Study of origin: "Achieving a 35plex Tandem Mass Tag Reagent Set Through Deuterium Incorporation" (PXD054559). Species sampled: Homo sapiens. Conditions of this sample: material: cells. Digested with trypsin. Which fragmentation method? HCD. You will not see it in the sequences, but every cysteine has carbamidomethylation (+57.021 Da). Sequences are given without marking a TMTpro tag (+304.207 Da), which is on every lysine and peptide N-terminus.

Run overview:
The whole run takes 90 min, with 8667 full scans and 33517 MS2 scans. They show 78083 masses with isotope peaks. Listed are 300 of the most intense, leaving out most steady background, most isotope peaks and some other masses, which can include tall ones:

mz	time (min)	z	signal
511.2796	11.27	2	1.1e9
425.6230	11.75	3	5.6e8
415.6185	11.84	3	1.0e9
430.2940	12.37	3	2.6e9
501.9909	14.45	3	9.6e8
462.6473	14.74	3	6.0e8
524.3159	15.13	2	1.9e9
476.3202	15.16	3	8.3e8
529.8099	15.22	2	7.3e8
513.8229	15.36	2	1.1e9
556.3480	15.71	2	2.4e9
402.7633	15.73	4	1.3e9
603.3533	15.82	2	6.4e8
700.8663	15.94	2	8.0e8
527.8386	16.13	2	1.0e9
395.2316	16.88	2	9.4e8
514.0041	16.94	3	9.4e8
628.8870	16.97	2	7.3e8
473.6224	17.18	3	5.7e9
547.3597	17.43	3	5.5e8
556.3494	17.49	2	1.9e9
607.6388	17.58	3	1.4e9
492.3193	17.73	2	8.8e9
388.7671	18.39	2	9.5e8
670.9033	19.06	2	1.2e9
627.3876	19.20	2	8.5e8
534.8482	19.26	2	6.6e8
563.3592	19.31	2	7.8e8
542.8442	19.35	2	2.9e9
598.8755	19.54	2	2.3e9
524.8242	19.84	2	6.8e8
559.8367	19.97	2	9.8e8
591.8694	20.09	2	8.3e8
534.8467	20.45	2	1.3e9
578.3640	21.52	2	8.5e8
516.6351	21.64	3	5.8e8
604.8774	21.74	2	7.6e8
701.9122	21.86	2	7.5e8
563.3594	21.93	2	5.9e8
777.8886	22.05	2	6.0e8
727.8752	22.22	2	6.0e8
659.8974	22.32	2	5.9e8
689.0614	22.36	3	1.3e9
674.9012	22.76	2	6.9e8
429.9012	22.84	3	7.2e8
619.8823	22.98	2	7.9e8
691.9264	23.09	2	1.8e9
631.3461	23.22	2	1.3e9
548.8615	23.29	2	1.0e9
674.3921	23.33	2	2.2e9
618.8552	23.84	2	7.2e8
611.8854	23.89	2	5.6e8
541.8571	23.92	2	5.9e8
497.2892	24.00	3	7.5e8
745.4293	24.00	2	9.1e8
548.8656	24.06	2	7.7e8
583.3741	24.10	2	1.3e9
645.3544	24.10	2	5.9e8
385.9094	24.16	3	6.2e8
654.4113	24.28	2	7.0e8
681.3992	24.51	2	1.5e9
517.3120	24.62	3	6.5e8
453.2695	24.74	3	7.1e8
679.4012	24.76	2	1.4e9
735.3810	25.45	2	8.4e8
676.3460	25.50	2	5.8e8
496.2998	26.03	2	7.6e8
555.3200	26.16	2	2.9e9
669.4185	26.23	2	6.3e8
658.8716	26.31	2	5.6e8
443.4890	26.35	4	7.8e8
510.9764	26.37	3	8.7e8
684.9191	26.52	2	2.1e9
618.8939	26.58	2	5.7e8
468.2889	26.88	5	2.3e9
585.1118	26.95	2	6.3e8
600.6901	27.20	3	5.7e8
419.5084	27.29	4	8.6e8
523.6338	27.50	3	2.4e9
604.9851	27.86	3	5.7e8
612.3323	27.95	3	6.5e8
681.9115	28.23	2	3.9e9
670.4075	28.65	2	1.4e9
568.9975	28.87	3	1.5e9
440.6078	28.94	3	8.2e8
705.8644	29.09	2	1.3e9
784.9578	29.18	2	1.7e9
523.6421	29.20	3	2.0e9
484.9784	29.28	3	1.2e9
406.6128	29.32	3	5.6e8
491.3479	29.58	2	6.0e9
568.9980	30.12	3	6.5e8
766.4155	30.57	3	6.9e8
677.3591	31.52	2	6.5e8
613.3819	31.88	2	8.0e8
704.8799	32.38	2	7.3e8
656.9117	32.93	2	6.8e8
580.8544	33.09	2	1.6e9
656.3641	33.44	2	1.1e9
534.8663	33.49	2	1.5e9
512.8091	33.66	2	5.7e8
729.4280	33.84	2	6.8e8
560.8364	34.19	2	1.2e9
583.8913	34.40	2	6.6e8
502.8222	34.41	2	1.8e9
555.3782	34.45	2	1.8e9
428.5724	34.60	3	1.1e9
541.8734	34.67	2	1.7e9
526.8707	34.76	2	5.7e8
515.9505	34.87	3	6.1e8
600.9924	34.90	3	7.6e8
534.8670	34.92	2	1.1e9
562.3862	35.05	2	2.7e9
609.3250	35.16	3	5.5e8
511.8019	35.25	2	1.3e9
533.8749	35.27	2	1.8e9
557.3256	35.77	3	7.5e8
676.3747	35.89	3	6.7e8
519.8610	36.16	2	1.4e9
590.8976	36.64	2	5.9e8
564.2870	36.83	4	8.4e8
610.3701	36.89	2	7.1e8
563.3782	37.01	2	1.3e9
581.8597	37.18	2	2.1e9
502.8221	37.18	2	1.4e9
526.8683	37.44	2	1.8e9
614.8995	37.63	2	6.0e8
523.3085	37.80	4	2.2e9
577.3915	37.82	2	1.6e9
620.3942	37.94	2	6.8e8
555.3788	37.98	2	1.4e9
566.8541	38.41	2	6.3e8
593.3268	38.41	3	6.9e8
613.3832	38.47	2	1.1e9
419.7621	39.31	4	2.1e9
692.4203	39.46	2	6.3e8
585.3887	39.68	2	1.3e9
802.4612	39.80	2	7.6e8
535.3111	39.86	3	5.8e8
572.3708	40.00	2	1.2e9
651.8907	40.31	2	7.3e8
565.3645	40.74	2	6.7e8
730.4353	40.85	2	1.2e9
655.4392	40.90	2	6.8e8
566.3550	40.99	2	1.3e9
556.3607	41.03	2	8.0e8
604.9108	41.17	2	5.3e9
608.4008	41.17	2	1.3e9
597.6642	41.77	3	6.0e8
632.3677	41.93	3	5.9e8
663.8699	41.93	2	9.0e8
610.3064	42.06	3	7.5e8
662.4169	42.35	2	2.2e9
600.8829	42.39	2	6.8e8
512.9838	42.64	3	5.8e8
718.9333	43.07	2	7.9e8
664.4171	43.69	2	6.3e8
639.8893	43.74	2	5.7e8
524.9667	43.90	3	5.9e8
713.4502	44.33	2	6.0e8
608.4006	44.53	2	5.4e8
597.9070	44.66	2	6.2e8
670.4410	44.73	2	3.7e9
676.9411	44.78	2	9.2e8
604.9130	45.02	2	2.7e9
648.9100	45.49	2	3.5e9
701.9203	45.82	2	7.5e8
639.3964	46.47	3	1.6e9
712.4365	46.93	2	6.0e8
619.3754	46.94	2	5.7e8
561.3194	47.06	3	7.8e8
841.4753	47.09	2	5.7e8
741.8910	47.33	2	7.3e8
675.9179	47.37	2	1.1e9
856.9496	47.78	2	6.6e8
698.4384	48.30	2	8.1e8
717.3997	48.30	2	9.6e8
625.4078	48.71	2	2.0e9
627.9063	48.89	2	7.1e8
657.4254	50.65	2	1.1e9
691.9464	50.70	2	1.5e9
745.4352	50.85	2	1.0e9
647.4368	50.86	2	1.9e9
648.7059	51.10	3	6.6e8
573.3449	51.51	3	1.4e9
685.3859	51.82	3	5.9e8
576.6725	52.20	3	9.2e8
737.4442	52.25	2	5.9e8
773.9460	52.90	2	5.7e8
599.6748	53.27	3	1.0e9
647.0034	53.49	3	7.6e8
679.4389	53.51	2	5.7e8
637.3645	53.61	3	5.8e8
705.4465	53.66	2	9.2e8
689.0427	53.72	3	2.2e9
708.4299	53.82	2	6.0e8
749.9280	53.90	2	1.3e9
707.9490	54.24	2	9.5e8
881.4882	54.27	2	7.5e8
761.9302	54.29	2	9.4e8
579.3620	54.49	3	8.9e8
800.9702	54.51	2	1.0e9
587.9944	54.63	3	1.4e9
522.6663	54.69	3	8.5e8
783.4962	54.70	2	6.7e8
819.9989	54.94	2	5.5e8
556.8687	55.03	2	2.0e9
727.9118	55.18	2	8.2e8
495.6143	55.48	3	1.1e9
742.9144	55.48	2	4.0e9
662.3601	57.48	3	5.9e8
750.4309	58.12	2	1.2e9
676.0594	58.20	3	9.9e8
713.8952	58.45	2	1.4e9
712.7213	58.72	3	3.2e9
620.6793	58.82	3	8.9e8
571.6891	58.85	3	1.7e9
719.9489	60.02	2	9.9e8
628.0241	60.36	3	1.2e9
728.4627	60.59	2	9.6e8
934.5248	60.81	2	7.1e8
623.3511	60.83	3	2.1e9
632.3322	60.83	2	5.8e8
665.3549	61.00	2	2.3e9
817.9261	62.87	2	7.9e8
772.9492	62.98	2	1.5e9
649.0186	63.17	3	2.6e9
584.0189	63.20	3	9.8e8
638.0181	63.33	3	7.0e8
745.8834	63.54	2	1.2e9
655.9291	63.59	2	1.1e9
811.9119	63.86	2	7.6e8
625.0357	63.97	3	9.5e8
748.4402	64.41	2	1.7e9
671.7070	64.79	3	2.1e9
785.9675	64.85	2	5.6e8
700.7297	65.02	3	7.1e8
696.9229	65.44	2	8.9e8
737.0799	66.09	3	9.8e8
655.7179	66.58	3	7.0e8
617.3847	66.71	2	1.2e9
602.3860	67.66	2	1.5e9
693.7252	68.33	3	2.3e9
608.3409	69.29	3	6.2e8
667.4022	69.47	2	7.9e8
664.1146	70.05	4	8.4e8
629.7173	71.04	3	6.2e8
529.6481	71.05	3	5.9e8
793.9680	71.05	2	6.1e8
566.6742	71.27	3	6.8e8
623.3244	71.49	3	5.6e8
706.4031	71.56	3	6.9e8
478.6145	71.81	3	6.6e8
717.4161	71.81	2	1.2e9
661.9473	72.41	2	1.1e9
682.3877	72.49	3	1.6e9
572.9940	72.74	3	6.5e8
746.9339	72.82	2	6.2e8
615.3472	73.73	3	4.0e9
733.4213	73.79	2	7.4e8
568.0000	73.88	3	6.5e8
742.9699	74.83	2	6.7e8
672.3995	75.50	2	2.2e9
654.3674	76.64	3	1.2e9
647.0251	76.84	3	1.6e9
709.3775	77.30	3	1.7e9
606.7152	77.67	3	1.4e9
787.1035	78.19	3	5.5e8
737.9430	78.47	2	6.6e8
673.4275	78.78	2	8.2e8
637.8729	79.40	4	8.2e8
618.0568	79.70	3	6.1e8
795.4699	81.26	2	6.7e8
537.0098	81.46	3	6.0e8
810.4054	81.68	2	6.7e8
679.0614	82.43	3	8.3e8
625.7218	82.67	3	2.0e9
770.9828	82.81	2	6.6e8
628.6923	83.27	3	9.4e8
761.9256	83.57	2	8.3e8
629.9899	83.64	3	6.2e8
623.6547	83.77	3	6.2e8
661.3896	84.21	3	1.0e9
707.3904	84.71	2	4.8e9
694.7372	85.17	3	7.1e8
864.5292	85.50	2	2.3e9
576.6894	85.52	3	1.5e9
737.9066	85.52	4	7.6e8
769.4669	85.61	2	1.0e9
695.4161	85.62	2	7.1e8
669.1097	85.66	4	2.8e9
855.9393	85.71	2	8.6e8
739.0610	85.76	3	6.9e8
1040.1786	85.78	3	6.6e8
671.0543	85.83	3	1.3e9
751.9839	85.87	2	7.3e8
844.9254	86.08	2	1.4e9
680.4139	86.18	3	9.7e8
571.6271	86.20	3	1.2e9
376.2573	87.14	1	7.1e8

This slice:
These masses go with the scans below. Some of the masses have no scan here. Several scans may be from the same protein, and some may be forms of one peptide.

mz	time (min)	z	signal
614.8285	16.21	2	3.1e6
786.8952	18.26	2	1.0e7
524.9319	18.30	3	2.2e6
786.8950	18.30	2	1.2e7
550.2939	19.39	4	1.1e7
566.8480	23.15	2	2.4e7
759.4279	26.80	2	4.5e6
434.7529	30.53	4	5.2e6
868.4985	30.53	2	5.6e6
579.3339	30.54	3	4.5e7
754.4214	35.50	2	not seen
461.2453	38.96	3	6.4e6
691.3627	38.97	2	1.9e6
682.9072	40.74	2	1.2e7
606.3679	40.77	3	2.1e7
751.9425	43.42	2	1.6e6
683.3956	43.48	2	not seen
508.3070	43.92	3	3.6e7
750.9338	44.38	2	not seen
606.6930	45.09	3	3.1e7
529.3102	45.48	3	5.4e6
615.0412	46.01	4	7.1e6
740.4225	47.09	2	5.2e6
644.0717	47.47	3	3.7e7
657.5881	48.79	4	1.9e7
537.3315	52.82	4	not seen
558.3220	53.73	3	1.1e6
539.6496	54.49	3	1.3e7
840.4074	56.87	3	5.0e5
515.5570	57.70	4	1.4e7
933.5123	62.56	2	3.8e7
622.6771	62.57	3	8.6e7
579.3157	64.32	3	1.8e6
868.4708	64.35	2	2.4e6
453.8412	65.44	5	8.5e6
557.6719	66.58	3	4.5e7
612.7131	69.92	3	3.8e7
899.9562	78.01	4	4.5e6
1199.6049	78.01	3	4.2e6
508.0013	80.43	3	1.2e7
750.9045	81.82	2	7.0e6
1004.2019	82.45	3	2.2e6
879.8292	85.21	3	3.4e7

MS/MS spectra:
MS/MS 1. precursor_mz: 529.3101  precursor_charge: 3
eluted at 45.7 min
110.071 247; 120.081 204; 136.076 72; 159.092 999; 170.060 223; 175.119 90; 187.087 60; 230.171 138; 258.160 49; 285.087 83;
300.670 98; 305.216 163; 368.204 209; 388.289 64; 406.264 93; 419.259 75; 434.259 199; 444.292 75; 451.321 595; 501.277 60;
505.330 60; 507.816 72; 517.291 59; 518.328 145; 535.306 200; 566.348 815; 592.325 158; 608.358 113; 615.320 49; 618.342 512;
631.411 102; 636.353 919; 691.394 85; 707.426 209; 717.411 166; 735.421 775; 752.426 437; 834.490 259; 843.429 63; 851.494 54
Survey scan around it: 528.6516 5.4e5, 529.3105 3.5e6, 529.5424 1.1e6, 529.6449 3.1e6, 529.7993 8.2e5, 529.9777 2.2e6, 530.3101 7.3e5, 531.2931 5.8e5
Labelled peaks: 451.321 (y1), 566.348 (y2), 752.426 (y3), 851.494 (y4), 434.259 (b1), 535.306 (b2), 636.353 (b3), 735.421 (b4), 834.490 (b5), 368.204 (y3-NH3²⁺), 517.291 (b2-H2O), 618.342 (b3-H2O), 717.411 (b4-H2O), 406.264 (a1), 608.358 (a3), 707.426 (a4), 159.092 (Imm-W), 305.216 (intact tag)
Candidate: ETTVVWDK
Confidence: near certain
Source protein: Glycerol kinase (GK, P32189) (or a close relative)

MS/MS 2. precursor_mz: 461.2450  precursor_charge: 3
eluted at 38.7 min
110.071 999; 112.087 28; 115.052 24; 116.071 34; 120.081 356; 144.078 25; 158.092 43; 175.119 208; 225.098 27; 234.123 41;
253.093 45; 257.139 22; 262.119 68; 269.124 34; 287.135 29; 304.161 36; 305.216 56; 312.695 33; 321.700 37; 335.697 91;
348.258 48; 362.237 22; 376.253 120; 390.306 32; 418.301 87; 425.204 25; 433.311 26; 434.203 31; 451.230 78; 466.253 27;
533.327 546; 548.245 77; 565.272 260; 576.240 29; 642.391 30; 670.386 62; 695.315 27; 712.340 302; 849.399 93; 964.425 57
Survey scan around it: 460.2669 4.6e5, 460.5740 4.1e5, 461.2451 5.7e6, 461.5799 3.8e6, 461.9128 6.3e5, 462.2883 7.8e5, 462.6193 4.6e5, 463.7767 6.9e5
Labelled peaks: 175.119 (y1), 304.161 (y2), 451.230 (y3), 565.272 (y4), 712.340 (y5), 849.399 (y6), 425.204 (y6²⁺), 964.425 (y7), 418.301 (b1), 533.327 (b2), 670.386 (b3), 335.697 (b3²⁺), 466.253 (b5²⁺), 158.092 (y1-NH3), 287.135 (y2-NH3), 434.203 (y3-NH3), 548.245 (y4-NH3), 695.315 (y5-NH3), 390.306 (a1), 642.391 (a3), 225.098 (int(DH-CO)), 234.123 (int(FN-CO)), 253.093 (int(DH)), 262.119 (int(FN)), 110.071 (Imm-H), 112.087 (Imm-R-NH3), 120.081 (Imm-F), 305.216 (intact tag)
Candidate: LDHFNFER
Confidence: near certain
Source protein: Dipeptidyl peptidase 2 (DPP7, Q9UHL4)

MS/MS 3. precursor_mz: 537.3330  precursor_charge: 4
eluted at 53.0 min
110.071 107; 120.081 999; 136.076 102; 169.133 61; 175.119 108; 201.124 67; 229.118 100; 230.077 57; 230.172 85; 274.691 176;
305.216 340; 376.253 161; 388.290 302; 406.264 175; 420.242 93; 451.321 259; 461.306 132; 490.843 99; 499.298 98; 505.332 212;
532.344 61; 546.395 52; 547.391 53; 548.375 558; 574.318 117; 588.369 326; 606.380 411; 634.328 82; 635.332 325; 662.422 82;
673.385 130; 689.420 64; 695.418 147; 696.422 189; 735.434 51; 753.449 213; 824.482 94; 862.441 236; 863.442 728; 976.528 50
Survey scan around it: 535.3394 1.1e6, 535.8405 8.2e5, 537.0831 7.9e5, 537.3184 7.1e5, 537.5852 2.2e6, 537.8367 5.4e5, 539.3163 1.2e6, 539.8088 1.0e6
Labelled peaks: 451.321 (y1), 548.375 (y2), 274.691 (y2²⁺), 490.843 (y3²⁺), 406.264 (b1), 505.332 (b2), 606.380 (b3), 753.449 (b4), 824.482 (b5), 588.369 (b3-H2O), 735.434 (b4-H2O), 201.124 (int(VT)), 229.118 (int(DL)), 230.077 (int(ND)), 546.395 (int(LK)), 120.081 (Imm-F), 305.216 (intact tag)
Candidate: TVTFANDLKPK
Confidence: near certain
Source protein: Inhibitor of nuclear factor kappa-B kinase-interacting protein (IKBIP, Q70UQ0)

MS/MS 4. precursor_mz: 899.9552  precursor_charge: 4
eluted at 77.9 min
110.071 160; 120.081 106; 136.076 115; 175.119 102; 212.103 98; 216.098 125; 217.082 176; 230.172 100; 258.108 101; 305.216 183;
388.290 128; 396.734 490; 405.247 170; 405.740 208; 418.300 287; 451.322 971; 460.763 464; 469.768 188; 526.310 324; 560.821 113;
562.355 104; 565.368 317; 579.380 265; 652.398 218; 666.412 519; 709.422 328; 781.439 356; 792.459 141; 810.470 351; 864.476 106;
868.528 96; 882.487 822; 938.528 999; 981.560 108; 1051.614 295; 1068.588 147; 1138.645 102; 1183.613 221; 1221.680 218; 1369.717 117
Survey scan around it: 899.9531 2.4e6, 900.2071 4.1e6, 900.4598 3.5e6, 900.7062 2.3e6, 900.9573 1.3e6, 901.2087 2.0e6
Labelled peaks: 451.322 (y1), 579.380 (y2), 666.412 (y3), 781.439 (y4), 882.487 (y5), 981.560 (y6), 1068.588 (y7), 1183.613 (y8), 1369.717 (y10), 418.300 (b1), 565.368 (b2), 652.398 (b3), 709.422 (b4), 810.470 (b5), 938.528 (b6), 1051.614 (b7), 1138.645 (b8), 562.355 (y2-NH3), 864.476 (y5-H2O), 792.459 (b5-H2O), 1221.680 (b9-H2O), 216.098 (int(SQ)), 217.082 (int(ES)), 258.108 (int(QE)), 120.081 (Imm-F), 305.216 (intact tag)
Candidate: LFSGTQISTIAESEDSQESVDSVTDSQK
Confidence: near certain
Source protein: Isoform 2 of Cyclic AMP-responsive element-binding protein 1 (CREB1, P16220-1) (or a close relative)

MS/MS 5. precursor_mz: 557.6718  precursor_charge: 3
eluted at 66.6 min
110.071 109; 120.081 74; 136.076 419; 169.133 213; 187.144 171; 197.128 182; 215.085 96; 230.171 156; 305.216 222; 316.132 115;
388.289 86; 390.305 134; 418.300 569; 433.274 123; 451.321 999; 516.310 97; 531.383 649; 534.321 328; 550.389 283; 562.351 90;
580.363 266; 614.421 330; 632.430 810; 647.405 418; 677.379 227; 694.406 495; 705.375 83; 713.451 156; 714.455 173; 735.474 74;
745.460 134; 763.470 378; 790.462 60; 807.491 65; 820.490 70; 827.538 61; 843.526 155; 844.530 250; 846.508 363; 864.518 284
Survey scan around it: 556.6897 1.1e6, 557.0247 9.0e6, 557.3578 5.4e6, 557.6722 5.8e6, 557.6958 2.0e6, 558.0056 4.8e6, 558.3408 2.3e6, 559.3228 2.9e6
Labelled peaks: 451.321 (y1), 580.363 (y2), 694.406 (y3), 807.491 (y4), 418.300 (b1), 531.383 (b2), 632.430 (b3), 763.470 (b4), 864.518 (b5), 562.351 (y2-H2O), 677.379 (y3-NH3), 790.462 (y4-NH3), 614.421 (b3-H2O), 745.460 (b4-H2O), 846.508 (b5-H2O), 390.305 (a1), 735.474 (a4), 305.216 (intact tag)
Candidate: LITMTINEK
Confidence: near certain
Source protein: Neurofibromin (NF1, P21359)

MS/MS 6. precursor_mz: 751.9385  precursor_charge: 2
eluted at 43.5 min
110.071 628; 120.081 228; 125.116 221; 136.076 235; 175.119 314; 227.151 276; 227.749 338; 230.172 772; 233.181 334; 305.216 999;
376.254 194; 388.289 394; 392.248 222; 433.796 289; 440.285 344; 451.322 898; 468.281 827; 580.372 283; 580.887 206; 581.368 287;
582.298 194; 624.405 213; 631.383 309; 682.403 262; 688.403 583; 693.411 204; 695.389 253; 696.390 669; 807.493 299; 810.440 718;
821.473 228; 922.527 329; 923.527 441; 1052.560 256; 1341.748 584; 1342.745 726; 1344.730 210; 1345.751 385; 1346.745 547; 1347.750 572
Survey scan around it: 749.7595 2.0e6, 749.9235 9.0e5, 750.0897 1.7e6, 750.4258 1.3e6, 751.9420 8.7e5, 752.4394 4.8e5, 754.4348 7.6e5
Labelled peaks: 451.322 (y1), 580.372 (y2), 807.493 (y4), 922.527 (y5), 468.281 (b1), 581.368 (b2), 696.390 (b3), 810.440 (b4), 923.527 (b5), 1052.560 (b6), 440.285 (a1), 136.076 (Imm-Y), 305.216 (intact tag)
Candidate: YIDNLEK
Confidence: near certain
Source protein: Integrin alpha-6 (ITGA6, P23229)

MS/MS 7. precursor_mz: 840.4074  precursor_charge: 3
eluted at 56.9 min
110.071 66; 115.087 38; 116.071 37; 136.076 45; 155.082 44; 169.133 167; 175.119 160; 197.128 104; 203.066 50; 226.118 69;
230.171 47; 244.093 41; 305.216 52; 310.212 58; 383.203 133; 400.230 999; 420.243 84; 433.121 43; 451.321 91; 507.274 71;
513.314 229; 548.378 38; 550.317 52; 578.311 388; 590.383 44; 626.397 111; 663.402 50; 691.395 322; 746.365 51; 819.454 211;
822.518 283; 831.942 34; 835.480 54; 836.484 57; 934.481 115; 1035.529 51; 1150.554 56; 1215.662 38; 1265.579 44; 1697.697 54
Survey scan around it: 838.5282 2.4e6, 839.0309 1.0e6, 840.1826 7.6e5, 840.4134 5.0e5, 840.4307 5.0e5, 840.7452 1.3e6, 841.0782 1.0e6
Labelled peaks: 175.119 (y1), 400.230 (y4), 513.314 (y5), 626.397 (y6), 822.518 (y8), 420.243 (b1), 507.274 (b2), 578.311 (b3), 691.395 (b4), 819.454 (b5), 934.481 (b6), 1035.529 (b7), 1150.554 (b8), 1265.579 (b9), 1697.697 (b13), 383.203 (y4-NH3), 550.317 (a3), 663.402 (a4), 155.082 (int(PG)), 169.133 (int(PV-CO)), 197.128 (int(PV)), 203.066 (int(DS)), 226.118 (int(PGA)), 244.093 (int(QD)), 310.212 (int(PVL)), 433.121 (int(DDSD)), 305.216 (intact tag)
Candidate: DSALQDTDDSDDDPVLIPGAR
Confidence: near certain
Source protein: DDB1- and CUL4-associated factor 6 (DCAF6, Q58WW2)

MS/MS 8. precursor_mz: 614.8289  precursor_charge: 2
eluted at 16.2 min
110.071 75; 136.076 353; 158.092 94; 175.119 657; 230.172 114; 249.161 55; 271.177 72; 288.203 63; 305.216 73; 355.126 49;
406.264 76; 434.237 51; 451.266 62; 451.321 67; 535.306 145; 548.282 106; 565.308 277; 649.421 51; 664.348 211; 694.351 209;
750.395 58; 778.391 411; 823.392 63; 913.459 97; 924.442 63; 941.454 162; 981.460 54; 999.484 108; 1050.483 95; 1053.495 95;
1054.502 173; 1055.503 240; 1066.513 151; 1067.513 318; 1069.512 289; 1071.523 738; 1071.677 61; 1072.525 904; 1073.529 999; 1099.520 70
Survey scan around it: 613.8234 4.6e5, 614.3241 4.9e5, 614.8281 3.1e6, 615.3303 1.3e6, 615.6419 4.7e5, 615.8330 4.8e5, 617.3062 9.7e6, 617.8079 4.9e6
Labelled peaks: 175.119 (y1), 288.203 (y2), 451.266 (y3), 565.308 (y4), 694.351 (y5), 823.392 (y6), 406.264 (b1), 535.306 (b2), 664.348 (b3), 778.391 (b4), 941.454 (b5), 158.092 (y1-NH3), 271.177 (y2-NH3), 434.237 (y3-NH3), 548.282 (y4-NH3), 750.395 (a4), 913.459 (a5), 136.076 (Imm-Y), 305.216 (intact tag)
Candidate: TEENYIR
Confidence: near certain
Source protein: Ninein (NIN, Q8N4C6)

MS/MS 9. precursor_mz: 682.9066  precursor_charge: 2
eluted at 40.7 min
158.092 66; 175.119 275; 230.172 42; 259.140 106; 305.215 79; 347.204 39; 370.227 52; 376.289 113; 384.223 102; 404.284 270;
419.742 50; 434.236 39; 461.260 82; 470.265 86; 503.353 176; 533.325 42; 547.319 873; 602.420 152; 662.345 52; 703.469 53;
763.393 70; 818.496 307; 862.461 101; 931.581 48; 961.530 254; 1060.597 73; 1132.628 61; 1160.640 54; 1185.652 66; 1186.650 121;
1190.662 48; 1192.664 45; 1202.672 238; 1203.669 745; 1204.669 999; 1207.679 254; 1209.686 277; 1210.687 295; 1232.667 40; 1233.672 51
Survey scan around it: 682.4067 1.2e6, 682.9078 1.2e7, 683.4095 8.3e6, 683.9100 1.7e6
Labelled peaks: 175.119 (y1), 347.204 (y3), 434.236 (y4), 547.319 (y5), 662.345 (y6), 763.393 (y7), 862.461 (y8), 961.530 (y9), 404.284 (b1), 503.353 (b2), 602.420 (b3), 703.469 (b4), 818.496 (b5), 931.581 (b6), 158.092 (y1-NH3), 259.140 (y2-NH3), 376.289 (a1), 305.215 (intact tag)
Candidate: VVVTDLSATR
Confidence: near certain
Source protein: Sorbitol dehydrogenase (SORD, Q00796)

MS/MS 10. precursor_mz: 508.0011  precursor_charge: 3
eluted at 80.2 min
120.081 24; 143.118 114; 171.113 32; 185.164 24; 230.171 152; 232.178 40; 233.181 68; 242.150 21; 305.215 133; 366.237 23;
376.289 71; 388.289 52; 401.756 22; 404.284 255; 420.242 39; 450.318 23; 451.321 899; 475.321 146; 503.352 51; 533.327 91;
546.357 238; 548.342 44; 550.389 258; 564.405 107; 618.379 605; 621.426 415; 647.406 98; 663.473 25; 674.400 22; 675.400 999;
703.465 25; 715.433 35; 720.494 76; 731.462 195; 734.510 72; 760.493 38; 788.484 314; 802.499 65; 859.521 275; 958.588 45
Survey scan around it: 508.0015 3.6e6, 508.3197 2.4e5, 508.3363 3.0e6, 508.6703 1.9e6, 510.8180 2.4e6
Labelled peaks: 451.321 (y1), 564.405 (y2), 621.426 (y3), 734.510 (y4), 404.284 (b1), 475.321 (b2), 546.357 (b3), 675.400 (b4), 788.484 (b5), 958.588 (b7), 376.289 (a1), 647.406 (a4), 760.493 (a5), 143.118 (int(LG-CO)), 171.113 (int(LG)), 305.215 (intact tag)
Candidate: VAAEILGIK
Confidence: near certain
Source protein: Ras-related protein Rab-28 (RAB28, P51157)

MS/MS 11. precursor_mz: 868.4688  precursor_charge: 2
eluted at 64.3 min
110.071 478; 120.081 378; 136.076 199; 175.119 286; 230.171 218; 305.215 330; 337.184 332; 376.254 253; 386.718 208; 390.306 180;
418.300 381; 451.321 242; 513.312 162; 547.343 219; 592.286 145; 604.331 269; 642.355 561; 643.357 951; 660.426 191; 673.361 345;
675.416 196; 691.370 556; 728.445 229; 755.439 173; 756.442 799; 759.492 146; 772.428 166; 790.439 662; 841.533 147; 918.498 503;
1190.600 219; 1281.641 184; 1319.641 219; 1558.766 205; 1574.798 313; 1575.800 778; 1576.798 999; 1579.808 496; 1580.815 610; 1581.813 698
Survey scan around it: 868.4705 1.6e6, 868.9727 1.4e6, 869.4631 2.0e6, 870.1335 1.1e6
Labelled peaks: 175.119 (y1), 592.286 (y5), 418.300 (b1), 547.343 (b2), 660.426 (b3), 759.492 (b4), 390.306 (a1), 305.215 (intact tag)
Candidate: LELVQQELGSCR
Confidence: very likely
Source protein: AN1-type zinc finger protein 3 (ZFAND3, Q9H8U3)

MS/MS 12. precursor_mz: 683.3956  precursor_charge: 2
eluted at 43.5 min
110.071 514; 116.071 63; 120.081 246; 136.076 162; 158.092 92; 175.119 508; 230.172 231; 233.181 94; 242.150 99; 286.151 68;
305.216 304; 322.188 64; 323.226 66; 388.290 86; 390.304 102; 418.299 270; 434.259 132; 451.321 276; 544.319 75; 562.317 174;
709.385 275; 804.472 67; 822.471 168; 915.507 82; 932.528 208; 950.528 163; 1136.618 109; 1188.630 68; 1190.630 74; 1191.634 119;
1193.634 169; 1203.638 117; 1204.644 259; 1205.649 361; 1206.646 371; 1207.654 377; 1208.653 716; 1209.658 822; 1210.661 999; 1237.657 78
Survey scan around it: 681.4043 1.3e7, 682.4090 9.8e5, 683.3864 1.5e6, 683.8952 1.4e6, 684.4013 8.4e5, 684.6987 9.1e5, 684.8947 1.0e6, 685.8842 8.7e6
Labelled peaks: 175.119 (y1), 544.319 (y4), 804.472 (y6), 932.528 (y7), 434.259 (b1), 562.317 (b2), 709.385 (b3), 822.471 (b4), 950.528 (b5), 158.092 (y1-NH3), 286.151 (y2-NH3), 915.507 (y7-NH3), 120.081 (Imm-F), 305.216 (intact tag)
Candidate: EQFLQLQR
Confidence: near certain
Source protein: Ninein (NIN, Q8N4C6)

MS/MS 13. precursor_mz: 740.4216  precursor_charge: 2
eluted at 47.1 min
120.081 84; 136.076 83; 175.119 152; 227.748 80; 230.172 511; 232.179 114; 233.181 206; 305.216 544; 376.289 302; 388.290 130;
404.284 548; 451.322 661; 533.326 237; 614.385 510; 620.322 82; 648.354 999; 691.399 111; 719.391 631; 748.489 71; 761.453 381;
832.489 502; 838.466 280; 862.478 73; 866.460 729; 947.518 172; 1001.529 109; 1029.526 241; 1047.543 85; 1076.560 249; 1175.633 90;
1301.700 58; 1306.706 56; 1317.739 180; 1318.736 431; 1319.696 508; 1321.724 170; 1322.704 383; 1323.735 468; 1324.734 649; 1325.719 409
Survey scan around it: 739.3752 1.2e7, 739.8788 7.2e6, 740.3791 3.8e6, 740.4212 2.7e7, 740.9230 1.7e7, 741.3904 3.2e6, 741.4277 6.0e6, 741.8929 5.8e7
Labelled peaks: 451.322 (y1), 614.385 (y2), 761.453 (y3), 832.489 (y4), 947.518 (y5), 1076.560 (y6), 404.284 (b1), 533.326 (b2), 648.354 (b3), 719.391 (b4), 866.460 (b5), 1029.526 (b6), 376.289 (a1), 691.399 (a4), 838.466 (a5), 1001.529 (a6), 120.081 (Imm-F), 136.076 (Imm-Y), 305.216 (intact tag)
Candidate: VEDAFYK
Confidence: near certain
Source protein: Mitochondrial transcription rescue factor 1 (MTRES1, Q9P0P8)

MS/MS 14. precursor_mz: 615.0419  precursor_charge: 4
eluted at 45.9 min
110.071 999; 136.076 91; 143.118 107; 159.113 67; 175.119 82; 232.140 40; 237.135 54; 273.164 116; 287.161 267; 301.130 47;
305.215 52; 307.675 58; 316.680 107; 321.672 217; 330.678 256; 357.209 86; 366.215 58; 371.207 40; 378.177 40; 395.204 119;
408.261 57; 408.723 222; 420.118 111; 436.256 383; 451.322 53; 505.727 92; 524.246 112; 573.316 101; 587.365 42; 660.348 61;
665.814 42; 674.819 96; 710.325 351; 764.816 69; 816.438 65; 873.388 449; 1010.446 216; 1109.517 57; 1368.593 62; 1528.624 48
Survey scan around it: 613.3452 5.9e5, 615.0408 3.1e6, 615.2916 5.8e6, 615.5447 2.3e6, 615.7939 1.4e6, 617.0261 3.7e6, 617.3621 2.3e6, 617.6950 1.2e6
Labelled peaks: 175.119 (y1), 232.140 (y2), 395.204 (y3), 524.246 (y4), 710.325 (y5), 873.388 (y6), 1010.446 (y7), 505.727 (y7²⁺), 1109.517 (y8), 1368.593 (y11), 1528.624 (y12), 764.816 (y12²⁺), 436.256 (b1), 573.316 (b2), 287.161 (b2²⁺), 660.348 (b3), 330.678 (b3²⁺), 816.438 (b5), 408.723 (b5²⁺), 674.819 (b10²⁺), 378.177 (y3-NH3), 321.672 (b3-H2O²⁺), 371.207 (b4-H2O²⁺), 665.814 (b10-H2O²⁺), 408.261 (a1), 237.135 (int(VH)), 301.130 (int(HY)), 420.118 (int(CGSD)), 110.071 (Imm-H), 136.076 (Imm-Y), 305.215 (intact tag)
Candidate: MHSVGICGSDVHYWEYGR
Confidence: near certain
Source protein: Sorbitol dehydrogenase (SORD, Q00796)

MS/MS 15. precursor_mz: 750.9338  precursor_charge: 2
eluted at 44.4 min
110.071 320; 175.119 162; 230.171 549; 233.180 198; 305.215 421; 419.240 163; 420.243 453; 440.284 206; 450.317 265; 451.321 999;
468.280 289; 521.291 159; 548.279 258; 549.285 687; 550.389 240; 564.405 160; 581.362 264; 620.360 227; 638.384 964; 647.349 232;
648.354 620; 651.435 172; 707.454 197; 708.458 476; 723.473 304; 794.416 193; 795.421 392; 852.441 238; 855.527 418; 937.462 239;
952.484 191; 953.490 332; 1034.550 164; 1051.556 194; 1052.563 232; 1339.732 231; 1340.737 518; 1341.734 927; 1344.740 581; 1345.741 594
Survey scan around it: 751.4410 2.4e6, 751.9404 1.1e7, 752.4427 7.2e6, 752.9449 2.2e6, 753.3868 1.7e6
Labelled peaks: 451.321 (y1), 564.405 (y2), 937.462 (b5), 305.215 (intact tag)
Candidate: TESWELK
Confidence: toss-up
Source protein: Ninein (NIN, Q8N4C6), if the peptide is right

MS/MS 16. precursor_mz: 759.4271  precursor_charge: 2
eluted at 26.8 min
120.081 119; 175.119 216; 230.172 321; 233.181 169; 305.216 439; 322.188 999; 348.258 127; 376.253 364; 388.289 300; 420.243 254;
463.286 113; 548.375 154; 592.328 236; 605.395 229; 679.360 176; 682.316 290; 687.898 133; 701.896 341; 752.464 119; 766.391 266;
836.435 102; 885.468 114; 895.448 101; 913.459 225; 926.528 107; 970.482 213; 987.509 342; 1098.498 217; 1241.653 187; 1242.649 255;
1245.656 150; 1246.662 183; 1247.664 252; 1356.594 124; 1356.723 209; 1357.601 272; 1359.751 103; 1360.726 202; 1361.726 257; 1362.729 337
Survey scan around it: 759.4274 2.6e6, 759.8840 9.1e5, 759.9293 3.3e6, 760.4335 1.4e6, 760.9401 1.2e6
Labelled peaks: 548.375 (y2), 605.395 (y3), 752.464 (y4), 926.528 (y6), 376.253 (b1), 463.286 (b2), 592.328 (b3), 679.360 (b4), 766.391 (b5), 913.459 (b6), 970.482 (b7), 701.896 (b8²⁺), 895.448 (b6-H2O), 348.258 (a1), 885.468 (a6), 120.081 (Imm-F), 305.216 (intact tag)
Candidate: ASESSFGKP
Confidence: near certain
Source protein: Lysine-specific demethylase 3A (KDM3A, Q9Y4C1)

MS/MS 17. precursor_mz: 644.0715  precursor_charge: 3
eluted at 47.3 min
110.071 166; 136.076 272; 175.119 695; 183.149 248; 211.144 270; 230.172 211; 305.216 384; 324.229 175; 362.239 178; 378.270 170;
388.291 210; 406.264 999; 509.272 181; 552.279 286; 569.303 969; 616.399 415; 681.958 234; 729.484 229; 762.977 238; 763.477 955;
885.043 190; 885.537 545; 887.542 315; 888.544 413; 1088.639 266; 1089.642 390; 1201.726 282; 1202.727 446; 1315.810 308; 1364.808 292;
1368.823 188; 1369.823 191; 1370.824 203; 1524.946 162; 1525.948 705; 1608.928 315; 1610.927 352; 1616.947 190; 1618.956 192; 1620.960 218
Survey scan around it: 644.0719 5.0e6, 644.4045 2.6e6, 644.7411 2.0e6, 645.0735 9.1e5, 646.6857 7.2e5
Labelled peaks: 175.119 (y1), 569.303 (y5), 1088.639 (y7), 1201.726 (y8), 1524.946 (y11), 762.977 (y11²⁺), 406.264 (b1), 616.399 (b3), 729.484 (b4), 552.279 (y5-NH3), 378.270 (a1), 324.229 (int(PII)), 305.216 (intact tag)
Candidate: TPIILSKPPAER
Confidence: near certain
Source protein: Nonsense-mediated mRNA decay factor SMG9 (SMG9, Q9H0W8)

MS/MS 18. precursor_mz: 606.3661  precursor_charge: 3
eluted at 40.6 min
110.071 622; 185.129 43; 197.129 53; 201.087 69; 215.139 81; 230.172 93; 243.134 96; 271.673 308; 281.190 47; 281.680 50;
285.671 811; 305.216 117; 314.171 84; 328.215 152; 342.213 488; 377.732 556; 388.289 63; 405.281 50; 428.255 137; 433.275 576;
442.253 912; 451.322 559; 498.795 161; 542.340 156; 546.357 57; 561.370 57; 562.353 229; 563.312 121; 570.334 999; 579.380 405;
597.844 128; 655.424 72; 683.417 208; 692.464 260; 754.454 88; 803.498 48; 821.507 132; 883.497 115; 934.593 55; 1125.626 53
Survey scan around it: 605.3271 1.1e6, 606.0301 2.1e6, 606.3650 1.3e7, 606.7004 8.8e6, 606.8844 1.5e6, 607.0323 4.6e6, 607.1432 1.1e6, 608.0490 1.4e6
Labelled peaks: 451.322 (y1), 579.380 (y2), 692.464 (y3), 821.507 (y4), 934.593 (y5), 433.275 (b1), 570.334 (b2), 285.671 (b2²⁺), 683.417 (b3), 342.213 (b3²⁺), 754.454 (b4), 377.732 (b4²⁺), 883.497 (b5), 442.253 (b5²⁺), 498.795 (b6²⁺), 1125.626 (b7), 563.312 (b7²⁺), 561.370 (y2-H2O), 562.353 (y2-NH3), 281.680 (y2-NH3²⁺), 803.498 (y4-H2O), 405.281 (a1), 542.340 (a2), 655.424 (a3), 185.129 (int(IA)), 201.087 (int(AE)), 215.139 (int(EL-CO)), 243.134 (int(EL)), 314.171 (int(IAE)), 110.071 (Imm-H), 305.216 (intact tag)
Candidate: QHIAELEIQK
Confidence: near certain
Source protein: Ecotropic viral integration site 5 protein homolog (EVI5, O60447)

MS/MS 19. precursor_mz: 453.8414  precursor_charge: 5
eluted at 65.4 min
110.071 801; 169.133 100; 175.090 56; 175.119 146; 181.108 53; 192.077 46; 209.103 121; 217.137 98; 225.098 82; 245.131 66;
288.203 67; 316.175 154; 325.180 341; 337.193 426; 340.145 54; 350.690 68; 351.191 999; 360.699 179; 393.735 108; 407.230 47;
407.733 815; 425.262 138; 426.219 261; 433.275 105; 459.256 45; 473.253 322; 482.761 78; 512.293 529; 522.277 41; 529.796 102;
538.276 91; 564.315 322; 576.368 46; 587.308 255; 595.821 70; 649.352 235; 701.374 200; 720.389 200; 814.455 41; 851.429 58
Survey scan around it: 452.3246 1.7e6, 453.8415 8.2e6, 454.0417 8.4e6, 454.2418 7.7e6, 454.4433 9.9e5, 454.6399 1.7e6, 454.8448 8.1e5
Labelled peaks: 175.119 (y1), 288.203 (y2), 425.262 (y3), 512.293 (y4), 649.352 (y5), 325.180 (y5²⁺), 720.389 (y6), 360.699 (y6²⁺), 851.429 (y7), 426.219 (y7²⁺), 482.761 (y8²⁺), 522.277 (y13³⁺), 433.275 (b1), 564.315 (b2), 701.374 (b3), 351.191 (b3²⁺), 814.455 (b4), 407.733 (b4²⁺), 473.253 (b5²⁺), 529.796 (b6²⁺), 587.308 (b7²⁺), 316.175 (y5-H2O²⁺), 538.276 (y9-NH3²⁺), 181.108 (int(AH-CO)), 209.103 (int(AH)), 217.137 (int(LM-CO)), 225.098 (int(HS)), 245.131 (int(LM)), 340.145 (int(MAH)), 110.071 (Imm-H)
Candidate: QMHLMIDQLMAHSHLR
Confidence: near certain
Source protein: Nonsense-mediated mRNA decay factor SMG9 (SMG9, Q9H0W8)

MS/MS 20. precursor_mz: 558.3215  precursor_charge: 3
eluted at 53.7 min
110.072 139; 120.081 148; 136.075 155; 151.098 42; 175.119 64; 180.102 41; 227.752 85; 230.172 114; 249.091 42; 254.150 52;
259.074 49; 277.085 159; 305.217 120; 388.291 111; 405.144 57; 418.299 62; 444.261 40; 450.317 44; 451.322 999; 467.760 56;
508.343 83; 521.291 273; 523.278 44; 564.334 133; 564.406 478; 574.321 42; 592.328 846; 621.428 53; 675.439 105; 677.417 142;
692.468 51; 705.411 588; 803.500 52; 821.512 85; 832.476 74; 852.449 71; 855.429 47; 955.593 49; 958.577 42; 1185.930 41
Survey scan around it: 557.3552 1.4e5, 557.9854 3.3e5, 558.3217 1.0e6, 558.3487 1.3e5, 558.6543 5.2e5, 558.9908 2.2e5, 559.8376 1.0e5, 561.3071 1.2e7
Labelled peaks: 451.322 (y1), 564.406 (y2), 692.468 (y3), 821.512 (y4), 521.291 (b2), 592.328 (b3), 705.411 (b4), 852.449 (b5), 675.439 (y3-NH3), 803.500 (y4-H2O), 574.321 (b3-H2O), 564.334 (a3), 677.417 (a4), 249.091 (int(M[Oxidation]E-CO)), 259.074 (int(M[Oxidation]E-H2O)), 277.085 (int(M[Oxidation]E)), 405.144 (int(M[Oxidation]EQ)), 305.217 (intact tag)
Candidate: SEAIM[Oxidation]EQLK
Confidence: near certain
Source protein: Inhibitor of nuclear factor kappa-B kinase-interacting protein (IKBIP, Q70UQ0)

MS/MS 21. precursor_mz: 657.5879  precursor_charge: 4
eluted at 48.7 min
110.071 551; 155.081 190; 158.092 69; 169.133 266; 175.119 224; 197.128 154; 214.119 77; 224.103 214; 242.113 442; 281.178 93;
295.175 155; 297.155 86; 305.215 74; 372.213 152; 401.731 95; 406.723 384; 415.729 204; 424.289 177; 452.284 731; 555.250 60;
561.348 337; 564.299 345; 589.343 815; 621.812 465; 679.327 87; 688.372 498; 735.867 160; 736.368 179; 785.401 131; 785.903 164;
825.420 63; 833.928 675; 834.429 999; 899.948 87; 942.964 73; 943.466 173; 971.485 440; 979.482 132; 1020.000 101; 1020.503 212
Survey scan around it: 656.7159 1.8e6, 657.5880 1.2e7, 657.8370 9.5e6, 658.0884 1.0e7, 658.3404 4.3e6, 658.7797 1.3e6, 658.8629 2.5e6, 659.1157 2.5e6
Labelled peaks: 175.119 (y1), 688.372 (y8), 971.485 (y11), 564.299 (y12²⁺), 621.812 (y13²⁺), 679.327 (y14²⁺), 735.867 (y15²⁺), 785.401 (y16²⁺), 833.928 (y17²⁺), 942.964 (y19²⁺), 1020.000 (y21²⁺), 452.284 (b1), 589.343 (b2), 295.175 (b2²⁺), 372.213 (b4²⁺), 415.729 (b5²⁺), 158.092 (y1-NH3), 825.420 (y17-NH3²⁺), 406.723 (b5-H2O²⁺), 424.289 (a1), 561.348 (a2), 155.081 (int(PG)), 169.133 (int(PV-CO)), 197.128 (int(PV)), 224.103 (int(PGS-H2O)), 242.113 (int(PGS)), 110.071 (Imm-H), 305.215 (intact tag), 736.368 (y15²⁺+i), 785.903 (y16²⁺+i), 834.429 (y17²⁺+i), 1020.503 (y21²⁺+i)
Candidate: FHPGSMPVIDDRPADAGSGAGLR
Confidence: near certain
Source protein: Msx2-interacting protein (SPEN, Q96T58)

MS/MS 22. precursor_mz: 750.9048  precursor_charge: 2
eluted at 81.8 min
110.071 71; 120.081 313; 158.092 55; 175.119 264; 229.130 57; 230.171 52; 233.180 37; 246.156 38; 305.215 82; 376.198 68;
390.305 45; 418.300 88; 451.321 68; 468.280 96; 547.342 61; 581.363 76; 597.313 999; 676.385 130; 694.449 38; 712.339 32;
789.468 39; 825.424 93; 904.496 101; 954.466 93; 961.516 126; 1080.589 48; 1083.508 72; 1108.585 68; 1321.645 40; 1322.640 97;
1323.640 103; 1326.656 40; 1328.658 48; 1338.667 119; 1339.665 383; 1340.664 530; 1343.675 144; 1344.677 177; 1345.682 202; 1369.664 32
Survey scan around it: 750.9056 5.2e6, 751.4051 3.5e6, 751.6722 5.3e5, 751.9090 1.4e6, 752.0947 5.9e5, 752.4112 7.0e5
Labelled peaks: 175.119 (y1), 246.156 (y2), 597.313 (y5), 712.339 (y6), 825.424 (y7), 954.466 (y8), 1083.508 (y9), 418.300 (b1), 547.342 (b2), 676.385 (b3), 789.468 (b4), 904.496 (b5), 961.516 (b6), 1108.585 (b7), 158.092 (y1-NH3), 229.130 (y2-NH3), 376.198 (y3-NH3), 390.305 (a1), 1080.589 (a7), 120.081 (Imm-F), 305.215 (intact tag)
Candidate: LEEIDGFFAR
Confidence: near certain
Source protein: Sulfhydryl oxidase 1 (QSOX1, O00391)

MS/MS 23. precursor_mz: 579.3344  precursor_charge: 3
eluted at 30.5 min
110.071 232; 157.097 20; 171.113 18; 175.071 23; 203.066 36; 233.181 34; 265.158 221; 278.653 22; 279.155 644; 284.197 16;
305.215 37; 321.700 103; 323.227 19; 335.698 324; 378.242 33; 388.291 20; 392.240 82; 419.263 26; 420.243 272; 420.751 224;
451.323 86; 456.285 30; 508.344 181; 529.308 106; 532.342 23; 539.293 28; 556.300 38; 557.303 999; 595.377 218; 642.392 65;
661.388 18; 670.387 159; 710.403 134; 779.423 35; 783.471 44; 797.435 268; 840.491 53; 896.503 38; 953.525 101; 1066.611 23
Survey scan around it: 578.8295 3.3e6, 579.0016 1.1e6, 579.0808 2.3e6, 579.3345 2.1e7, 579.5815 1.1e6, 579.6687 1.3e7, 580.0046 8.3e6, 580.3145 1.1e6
Labelled peaks: 451.323 (y1), 508.344 (y2), 595.377 (y3), 710.403 (y4), 797.435 (y5), 896.503 (y6), 953.525 (y7), 1066.611 (y8), 420.243 (b1), 557.303 (b2), 279.155 (b2²⁺), 670.387 (b3), 335.698 (b3²⁺), 783.471 (b4), 392.240 (b4²⁺), 840.491 (b5), 420.751 (b5²⁺), 779.423 (y5-H2O), 539.293 (b2-H2O), 529.308 (a2), 642.392 (a3), 157.097 (int(GV)), 171.113 (int(LG)), 175.071 (int(SD-CO)), 203.066 (int(SD)), 284.197 (int(LLG)), 110.071 (Imm-H), 305.215 (intact tag)
Candidate: DHLLGVSDSGK
Confidence: near certain
Source protein: Guanine deaminase (GDA, Q9Y2T3)

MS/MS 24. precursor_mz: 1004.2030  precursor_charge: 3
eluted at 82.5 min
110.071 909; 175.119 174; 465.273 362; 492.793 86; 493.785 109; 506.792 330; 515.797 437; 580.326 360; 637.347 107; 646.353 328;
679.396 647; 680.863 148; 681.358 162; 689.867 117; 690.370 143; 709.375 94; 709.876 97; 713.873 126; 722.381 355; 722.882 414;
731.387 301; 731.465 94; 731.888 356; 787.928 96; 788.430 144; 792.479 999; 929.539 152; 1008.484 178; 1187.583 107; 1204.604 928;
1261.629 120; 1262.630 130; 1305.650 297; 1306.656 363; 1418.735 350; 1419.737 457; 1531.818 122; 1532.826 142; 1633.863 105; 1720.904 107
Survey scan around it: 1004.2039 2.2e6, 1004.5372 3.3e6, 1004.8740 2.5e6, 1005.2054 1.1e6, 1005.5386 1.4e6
Labelled peaks: 175.119 (y1), 1008.484 (y9), 1204.604 (y11), 1305.650 (y12), 1418.735 (y13), 709.876 (y13²⁺), 1531.818 (y14), 580.326 (b3), 679.396 (b4), 792.479 (b5), 929.539 (b6), 465.273 (b6²⁺), 515.797 (b7²⁺), 646.353 (b9²⁺), 689.867 (b10²⁺), 1187.583 (y11-NH3), 506.792 (b7-H2O²⁺), 637.347 (b9-H2O²⁺), 680.863 (b10-H2O²⁺), 681.358 (b10-NH3²⁺), 731.387 (b11-H2O²⁺), 731.888 (b11-NH3²⁺), 787.928 (b12-H2O²⁺), 788.430 (b12-NH3²⁺), 110.071 (Imm-H), 690.370 (b10²⁺+i), 1306.656 (y12+i), 1419.737 (y13+i), 1532.826 (y14+i)
Candidate: SSTVLHTFNSTILTPVSNNNSGFLR
Confidence: near certain
Source protein: Lysine-specific demethylase 3A (KDM3A, Q9Y4C1)

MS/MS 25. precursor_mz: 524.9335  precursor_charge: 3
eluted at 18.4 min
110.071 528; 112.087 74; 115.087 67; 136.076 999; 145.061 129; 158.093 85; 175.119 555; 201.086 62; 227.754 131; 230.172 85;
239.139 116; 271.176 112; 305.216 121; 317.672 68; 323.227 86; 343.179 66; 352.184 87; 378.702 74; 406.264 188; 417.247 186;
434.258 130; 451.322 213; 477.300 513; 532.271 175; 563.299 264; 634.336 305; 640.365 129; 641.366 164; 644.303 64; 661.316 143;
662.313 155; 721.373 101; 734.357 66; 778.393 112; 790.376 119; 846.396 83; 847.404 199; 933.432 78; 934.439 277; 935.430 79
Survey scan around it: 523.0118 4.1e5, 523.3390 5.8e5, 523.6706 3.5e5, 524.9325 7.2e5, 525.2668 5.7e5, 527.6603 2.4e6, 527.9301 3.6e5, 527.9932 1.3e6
Labelled peaks: 175.119 (y1), 417.247 (y3), 532.271 (y4), 661.316 (y5), 846.396 (y8), 933.432 (y9), 406.264 (b1), 477.300 (b2), 640.365 (b3), 158.093 (y1-NH3), 145.061 (int(SG)), 201.086 (int(AE)), 112.087 (Imm-R-NH3), 136.076 (Imm-Y), 305.216 (intact tag)
Candidate: TAYSGGAEDLER
Confidence: near certain
Source protein: RNA-binding motif protein, X-linked 2 (RBMX2, Q9Y388)

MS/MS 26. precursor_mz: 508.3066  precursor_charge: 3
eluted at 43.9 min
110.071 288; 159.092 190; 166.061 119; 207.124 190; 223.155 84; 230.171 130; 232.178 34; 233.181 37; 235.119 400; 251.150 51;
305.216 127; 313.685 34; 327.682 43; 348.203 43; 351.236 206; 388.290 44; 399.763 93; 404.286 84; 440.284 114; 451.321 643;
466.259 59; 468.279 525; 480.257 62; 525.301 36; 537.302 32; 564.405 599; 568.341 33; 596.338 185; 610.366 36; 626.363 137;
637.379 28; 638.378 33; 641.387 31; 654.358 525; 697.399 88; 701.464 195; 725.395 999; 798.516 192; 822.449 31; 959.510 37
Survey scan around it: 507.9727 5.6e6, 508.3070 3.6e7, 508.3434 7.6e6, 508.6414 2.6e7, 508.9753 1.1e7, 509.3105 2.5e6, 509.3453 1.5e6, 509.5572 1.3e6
Labelled peaks: 451.321 (y1), 564.405 (y2), 701.464 (y3), 351.236 (y3²⁺), 798.516 (y4), 399.763 (y4²⁺), 468.279 (b1), 654.358 (b2), 725.395 (b3), 822.449 (b4), 959.510 (b5), 480.257 (b5²⁺), 440.284 (a1), 626.363 (a2), 697.399 (a3), 207.124 (int(PH-CO)), 223.155 (int(HI-CO)), 235.119 (int(PH)), 251.150 (int(HI)), 348.203 (int(PHI)), 110.071 (Imm-H), 159.092 (Imm-W), 305.216 (intact tag)
Candidate: YWAPHIK
Confidence: near certain
Source protein: RNA helicase aquarius (AQR, O60306)

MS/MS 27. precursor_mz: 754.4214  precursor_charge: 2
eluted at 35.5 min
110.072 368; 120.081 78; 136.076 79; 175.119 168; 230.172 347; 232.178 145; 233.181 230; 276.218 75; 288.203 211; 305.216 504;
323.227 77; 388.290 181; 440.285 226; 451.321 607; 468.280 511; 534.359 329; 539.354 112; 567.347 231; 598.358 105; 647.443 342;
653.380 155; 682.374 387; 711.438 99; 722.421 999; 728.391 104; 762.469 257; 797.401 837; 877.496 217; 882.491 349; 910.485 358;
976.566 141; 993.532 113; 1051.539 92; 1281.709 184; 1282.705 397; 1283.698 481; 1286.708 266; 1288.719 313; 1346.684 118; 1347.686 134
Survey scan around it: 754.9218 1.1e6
Labelled peaks: 451.321 (y1), 598.358 (y2), 711.438 (y3), 468.280 (b1), 567.347 (b2), 682.374 (b3), 797.401 (b4), 910.485 (b5), 534.359 (y2-CH4SO), 647.443 (y3-CH4SO), 762.469 (y4-CH4SO), 877.496 (y5-CH4SO), 976.566 (y6-CH4SO), 440.285 (a1), 539.354 (a2), 882.491 (a5), 722.421 (p-CH4SO²⁺), 136.076 (Imm-Y), 305.216 (intact tag)
Candidate: YVDDIM[Oxidation]K
Confidence: near certain
Source protein: ELMO domain-containing protein 2 (ELMOD2, Q8IZ81)

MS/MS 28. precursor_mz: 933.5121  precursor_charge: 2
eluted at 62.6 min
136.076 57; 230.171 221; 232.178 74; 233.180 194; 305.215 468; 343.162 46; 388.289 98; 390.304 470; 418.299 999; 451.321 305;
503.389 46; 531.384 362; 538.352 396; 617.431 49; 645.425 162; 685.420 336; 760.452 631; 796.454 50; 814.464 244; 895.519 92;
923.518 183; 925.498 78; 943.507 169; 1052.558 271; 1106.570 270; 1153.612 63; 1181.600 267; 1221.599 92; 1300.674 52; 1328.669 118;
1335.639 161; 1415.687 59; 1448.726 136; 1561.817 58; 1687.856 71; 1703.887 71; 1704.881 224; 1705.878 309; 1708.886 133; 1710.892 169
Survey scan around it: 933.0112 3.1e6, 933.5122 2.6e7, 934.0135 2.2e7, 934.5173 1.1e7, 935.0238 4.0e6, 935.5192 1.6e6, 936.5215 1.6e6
Labelled peaks: 451.321 (y1), 538.352 (y2), 685.420 (y3), 814.464 (y4), 943.507 (y5), 1106.570 (y6), 1221.599 (y7), 1335.639 (y8), 1448.726 (y9), 418.299 (b1), 531.384 (b2), 645.425 (b3), 760.452 (b4), 923.518 (b5), 1052.558 (b6), 1181.600 (b7), 1328.669 (b8), 796.454 (y4-H2O), 925.498 (y5-H2O), 390.304 (a1), 503.389 (a2), 617.431 (a3), 895.519 (a5), 1153.612 (a7), 1300.674 (a8), 343.162 (int(IND)), 136.076 (Imm-Y), 305.215 (intact tag)
Candidate: IINDYEEFSK
Confidence: near certain
Source protein: Caspase-8 (CASP8, Q14790)

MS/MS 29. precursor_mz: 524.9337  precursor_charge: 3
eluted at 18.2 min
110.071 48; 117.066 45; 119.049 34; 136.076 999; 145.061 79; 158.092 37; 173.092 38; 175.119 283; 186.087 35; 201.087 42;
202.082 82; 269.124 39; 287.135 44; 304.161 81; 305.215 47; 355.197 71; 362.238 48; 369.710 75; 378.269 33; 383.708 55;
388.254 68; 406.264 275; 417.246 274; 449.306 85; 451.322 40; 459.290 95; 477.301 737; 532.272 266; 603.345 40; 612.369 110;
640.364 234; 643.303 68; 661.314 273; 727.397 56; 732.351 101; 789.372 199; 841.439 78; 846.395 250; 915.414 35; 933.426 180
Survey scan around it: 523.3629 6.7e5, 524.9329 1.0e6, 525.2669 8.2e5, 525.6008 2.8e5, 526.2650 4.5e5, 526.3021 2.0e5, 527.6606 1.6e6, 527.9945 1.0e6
The same precursor as scan 25 and at about the same time. The peaks in common include that scan's b2, b3, y1, y3, y4, y5, y8 and y9.
Labelled peaks: 175.119 (y1), 304.161 (y2), 417.246 (y3), 532.272 (y4), 661.314 (y5), 732.351 (y6), 789.372 (y7), 846.395 (y8), 933.426 (y9), 406.264 (b1), 477.301 (b2), 640.364 (b3), 727.397 (b4), 841.439 (b6), 158.092 (y1-NH3), 287.135 (y2-NH3), 643.303 (y5-H2O), 915.414 (y9-H2O), 459.290 (b2-H2O), 378.269 (a1), 449.306 (a2), 612.369 (a3), 117.066 (int(SG-CO)), 145.061 (int(SG)), 173.092 (int(AE-CO)), 186.087 (int(GGA)), 201.087 (int(AE)), 202.082 (int(SGG)), 136.076 (Imm-Y), 305.215 (intact tag)
Candidate: TAYSGGAEDLER
Confidence: near certain
Source protein: RNA-binding motif protein, X-linked 2 (RBMX2, Q9Y388)

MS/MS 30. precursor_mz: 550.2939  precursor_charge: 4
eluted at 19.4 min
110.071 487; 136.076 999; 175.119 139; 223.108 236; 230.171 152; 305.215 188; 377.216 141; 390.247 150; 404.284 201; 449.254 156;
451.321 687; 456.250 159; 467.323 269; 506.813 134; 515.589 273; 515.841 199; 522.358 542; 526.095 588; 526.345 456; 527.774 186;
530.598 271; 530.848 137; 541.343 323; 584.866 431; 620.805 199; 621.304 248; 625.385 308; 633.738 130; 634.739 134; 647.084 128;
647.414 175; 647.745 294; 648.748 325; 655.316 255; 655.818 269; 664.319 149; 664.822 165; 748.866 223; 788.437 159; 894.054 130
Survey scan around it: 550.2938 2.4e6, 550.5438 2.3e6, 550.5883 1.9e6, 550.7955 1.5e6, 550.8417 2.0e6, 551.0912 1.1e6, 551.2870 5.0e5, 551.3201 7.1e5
Labelled peaks: 451.321 (y1), 522.358 (y2), 788.437 (b4), 527.774 (b6²⁺), 620.805 (b8²⁺), 664.319 (b9²⁺), 655.316 (b9-H2O²⁺), 748.866 (b11-NH3²⁺), 110.071 (Imm-H), 136.076 (Imm-Y), 305.215 (intact tag), 621.304 (b8²⁺+i), 655.818 (b9-H2O²⁺+i), 664.822 (b9²⁺+i)
Candidate: FHAQHEGESVSYAK
Confidence: very likely
Source protein: Nuclear receptor coactivator 2 (NCOA2, Q15596)

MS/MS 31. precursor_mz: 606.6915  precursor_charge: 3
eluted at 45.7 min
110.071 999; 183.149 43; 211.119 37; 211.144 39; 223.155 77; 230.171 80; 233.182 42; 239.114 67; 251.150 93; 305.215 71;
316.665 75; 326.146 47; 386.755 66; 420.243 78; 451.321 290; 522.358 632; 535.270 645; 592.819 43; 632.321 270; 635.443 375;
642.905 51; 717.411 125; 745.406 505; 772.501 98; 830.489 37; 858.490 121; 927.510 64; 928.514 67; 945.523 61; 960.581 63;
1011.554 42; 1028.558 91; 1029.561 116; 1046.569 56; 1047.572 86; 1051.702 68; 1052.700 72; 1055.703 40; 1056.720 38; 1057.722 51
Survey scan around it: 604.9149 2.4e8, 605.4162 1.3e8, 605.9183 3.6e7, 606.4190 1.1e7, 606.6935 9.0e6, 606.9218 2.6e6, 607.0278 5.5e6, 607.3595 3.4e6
Labelled peaks: 451.321 (y1), 522.358 (y2), 635.443 (y3), 772.501 (y4), 386.755 (y4²⁺), 960.581 (y6), 420.243 (b1), 535.270 (b2), 632.321 (b3), 745.406 (b4), 858.490 (b5), 945.523 (b6), 1046.569 (b7), 927.510 (b6-H2O), 1028.558 (b7-H2O), 717.411 (a4), 183.149 (int(PI-CO)), 211.119 (int(TH-CO)), 211.144 (int(PI)), 223.155 (int(HL-CO)), 239.114 (int(TH)), 251.150 (int(HL)), 326.146 (int(STH)), 110.071 (Imm-H), 305.215 (intact tag), 928.514 (b6-H2O+i), 1029.561 (b7-H2O+i)
Candidate: DDPIISTHLAK
Confidence: near certain
Source protein: 26S proteasome non-ATPase regulatory subunit 11 (PSMD11, O00231)

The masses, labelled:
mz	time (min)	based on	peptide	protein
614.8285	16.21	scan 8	TEENYIR	NIN
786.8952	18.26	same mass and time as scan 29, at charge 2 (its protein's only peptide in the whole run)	TAYSGGAEDLER	RBMX2 (rests on one peptide)
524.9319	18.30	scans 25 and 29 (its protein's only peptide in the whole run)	TAYSGGAEDLER	RBMX2 (rests on one peptide)
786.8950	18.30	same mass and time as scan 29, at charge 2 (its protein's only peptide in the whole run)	TAYSGGAEDLER	RBMX2 (rests on one peptide)
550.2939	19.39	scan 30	FHAQHEGESVSYAK	NCOA2
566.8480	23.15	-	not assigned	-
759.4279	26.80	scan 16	ASESSFGKP	KDM3A
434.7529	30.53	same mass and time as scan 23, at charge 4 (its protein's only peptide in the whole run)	DHLLGVSDSGK	GDA (rests on one peptide)
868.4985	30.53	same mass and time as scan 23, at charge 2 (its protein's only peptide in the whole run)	DHLLGVSDSGK	GDA (rests on one peptide)
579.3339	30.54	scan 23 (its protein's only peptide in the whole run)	DHLLGVSDSGK	GDA (rests on one peptide)
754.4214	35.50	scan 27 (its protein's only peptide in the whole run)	YVDDIM[Oxidation]K	ELMOD2 (rests on one peptide)
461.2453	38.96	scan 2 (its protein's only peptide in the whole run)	LDHFNFER	DPP7 (rests on one peptide)
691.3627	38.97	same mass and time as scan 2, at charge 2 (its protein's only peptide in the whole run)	LDHFNFER	DPP7 (rests on one peptide)
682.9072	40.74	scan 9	VVVTDLSATR	SORD
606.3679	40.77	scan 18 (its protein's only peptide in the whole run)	QHIAELEIQK	EVI5 (rests on one peptide)
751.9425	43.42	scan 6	YIDNLEK	ITGA6
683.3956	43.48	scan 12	EQFLQLQR	NIN
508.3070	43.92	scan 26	YWAPHIK	AQR
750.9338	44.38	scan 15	TESWELK (uncertain)	NIN, if the peptide is right
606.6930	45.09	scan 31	DDPIISTHLAK	PSMD11
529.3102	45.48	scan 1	ETTVVWDK	GK (or a close relative)
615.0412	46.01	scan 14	MHSVGICGSDVHYWEYGR	SORD
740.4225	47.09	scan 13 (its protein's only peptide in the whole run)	VEDAFYK	MTRES1 (rests on one peptide)
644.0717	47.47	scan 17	TPIILSKPPAER	SMG9
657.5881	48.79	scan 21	FHPGSMPVIDDRPADAGSGAGLR	SPEN
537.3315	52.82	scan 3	TVTFANDLKPK	IKBIP
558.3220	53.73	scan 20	SEAIM[Oxidation]EQLK	IKBIP
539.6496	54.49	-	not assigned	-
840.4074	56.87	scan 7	DSALQDTDDSDDDPVLIPGAR	DCAF6
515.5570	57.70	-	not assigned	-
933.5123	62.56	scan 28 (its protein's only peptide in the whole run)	IINDYEEFSK	CASP8 (rests on one peptide)
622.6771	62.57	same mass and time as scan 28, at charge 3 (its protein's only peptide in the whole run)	IINDYEEFSK	CASP8 (rests on one peptide)
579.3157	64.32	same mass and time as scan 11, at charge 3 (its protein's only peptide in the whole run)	LELVQQELGSCR	ZFAND3 (rests on one peptide)
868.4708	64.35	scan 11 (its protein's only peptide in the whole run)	LELVQQELGSCR	ZFAND3 (rests on one peptide)
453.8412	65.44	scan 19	QMHLMIDQLMAHSHLR	SMG9
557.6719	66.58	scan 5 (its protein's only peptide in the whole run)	LITMTINEK	NF1 (rests on one peptide)
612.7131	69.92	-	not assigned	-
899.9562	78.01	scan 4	LFSGTQISTIAESEDSQESVDSVTDSQK	CREB1 (or a close relative)
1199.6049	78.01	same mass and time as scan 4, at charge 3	LFSGTQISTIAESEDSQESVDSVTDSQK	CREB1 (or a close relative)
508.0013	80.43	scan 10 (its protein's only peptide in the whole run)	VAAEILGIK	RAB28 (rests on one peptide)
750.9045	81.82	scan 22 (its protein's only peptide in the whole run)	LEEIDGFFAR	QSOX1 (rests on one peptide)
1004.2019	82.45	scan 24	SSTVLHTFNSTILTPVSNNNSGFLR	KDM3A
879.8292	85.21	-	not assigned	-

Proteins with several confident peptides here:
- Scans 3 and 20: 2 peptides of Inhibitor of nuclear factor kappa-B kinase-interacting protein (IKBIP, Q70UQ0). These scans cover residues 103-111 and 273-283 of its 350 residues.
- Scans 8 and 12: 2 peptides of Ninein (NIN, Q8N4C6). These scans cover residues 464-470 and 1992-1999 of its 2090 residues. Scan 15 may belong here too.
- Scans 9 and 14: 2 peptides of Sorbitol dehydrogenase (SORD, Q00796). These scans cover residues 39-56 and 200-209 of its 357 residues.
- Scans 16 and 24: 2 peptides of Lysine-specific demethylase 3A (KDM3A, Q9Y4C1). These scans cover residues 862-886 and 1313-1321 of its 1321 residues.
- Scans 17 and 19: 2 peptides of Nonsense-mediated mRNA decay factor SMG9 (SMG9, Q9H0W8). These scans cover residues 64-75 and 386-401 of its 520 residues.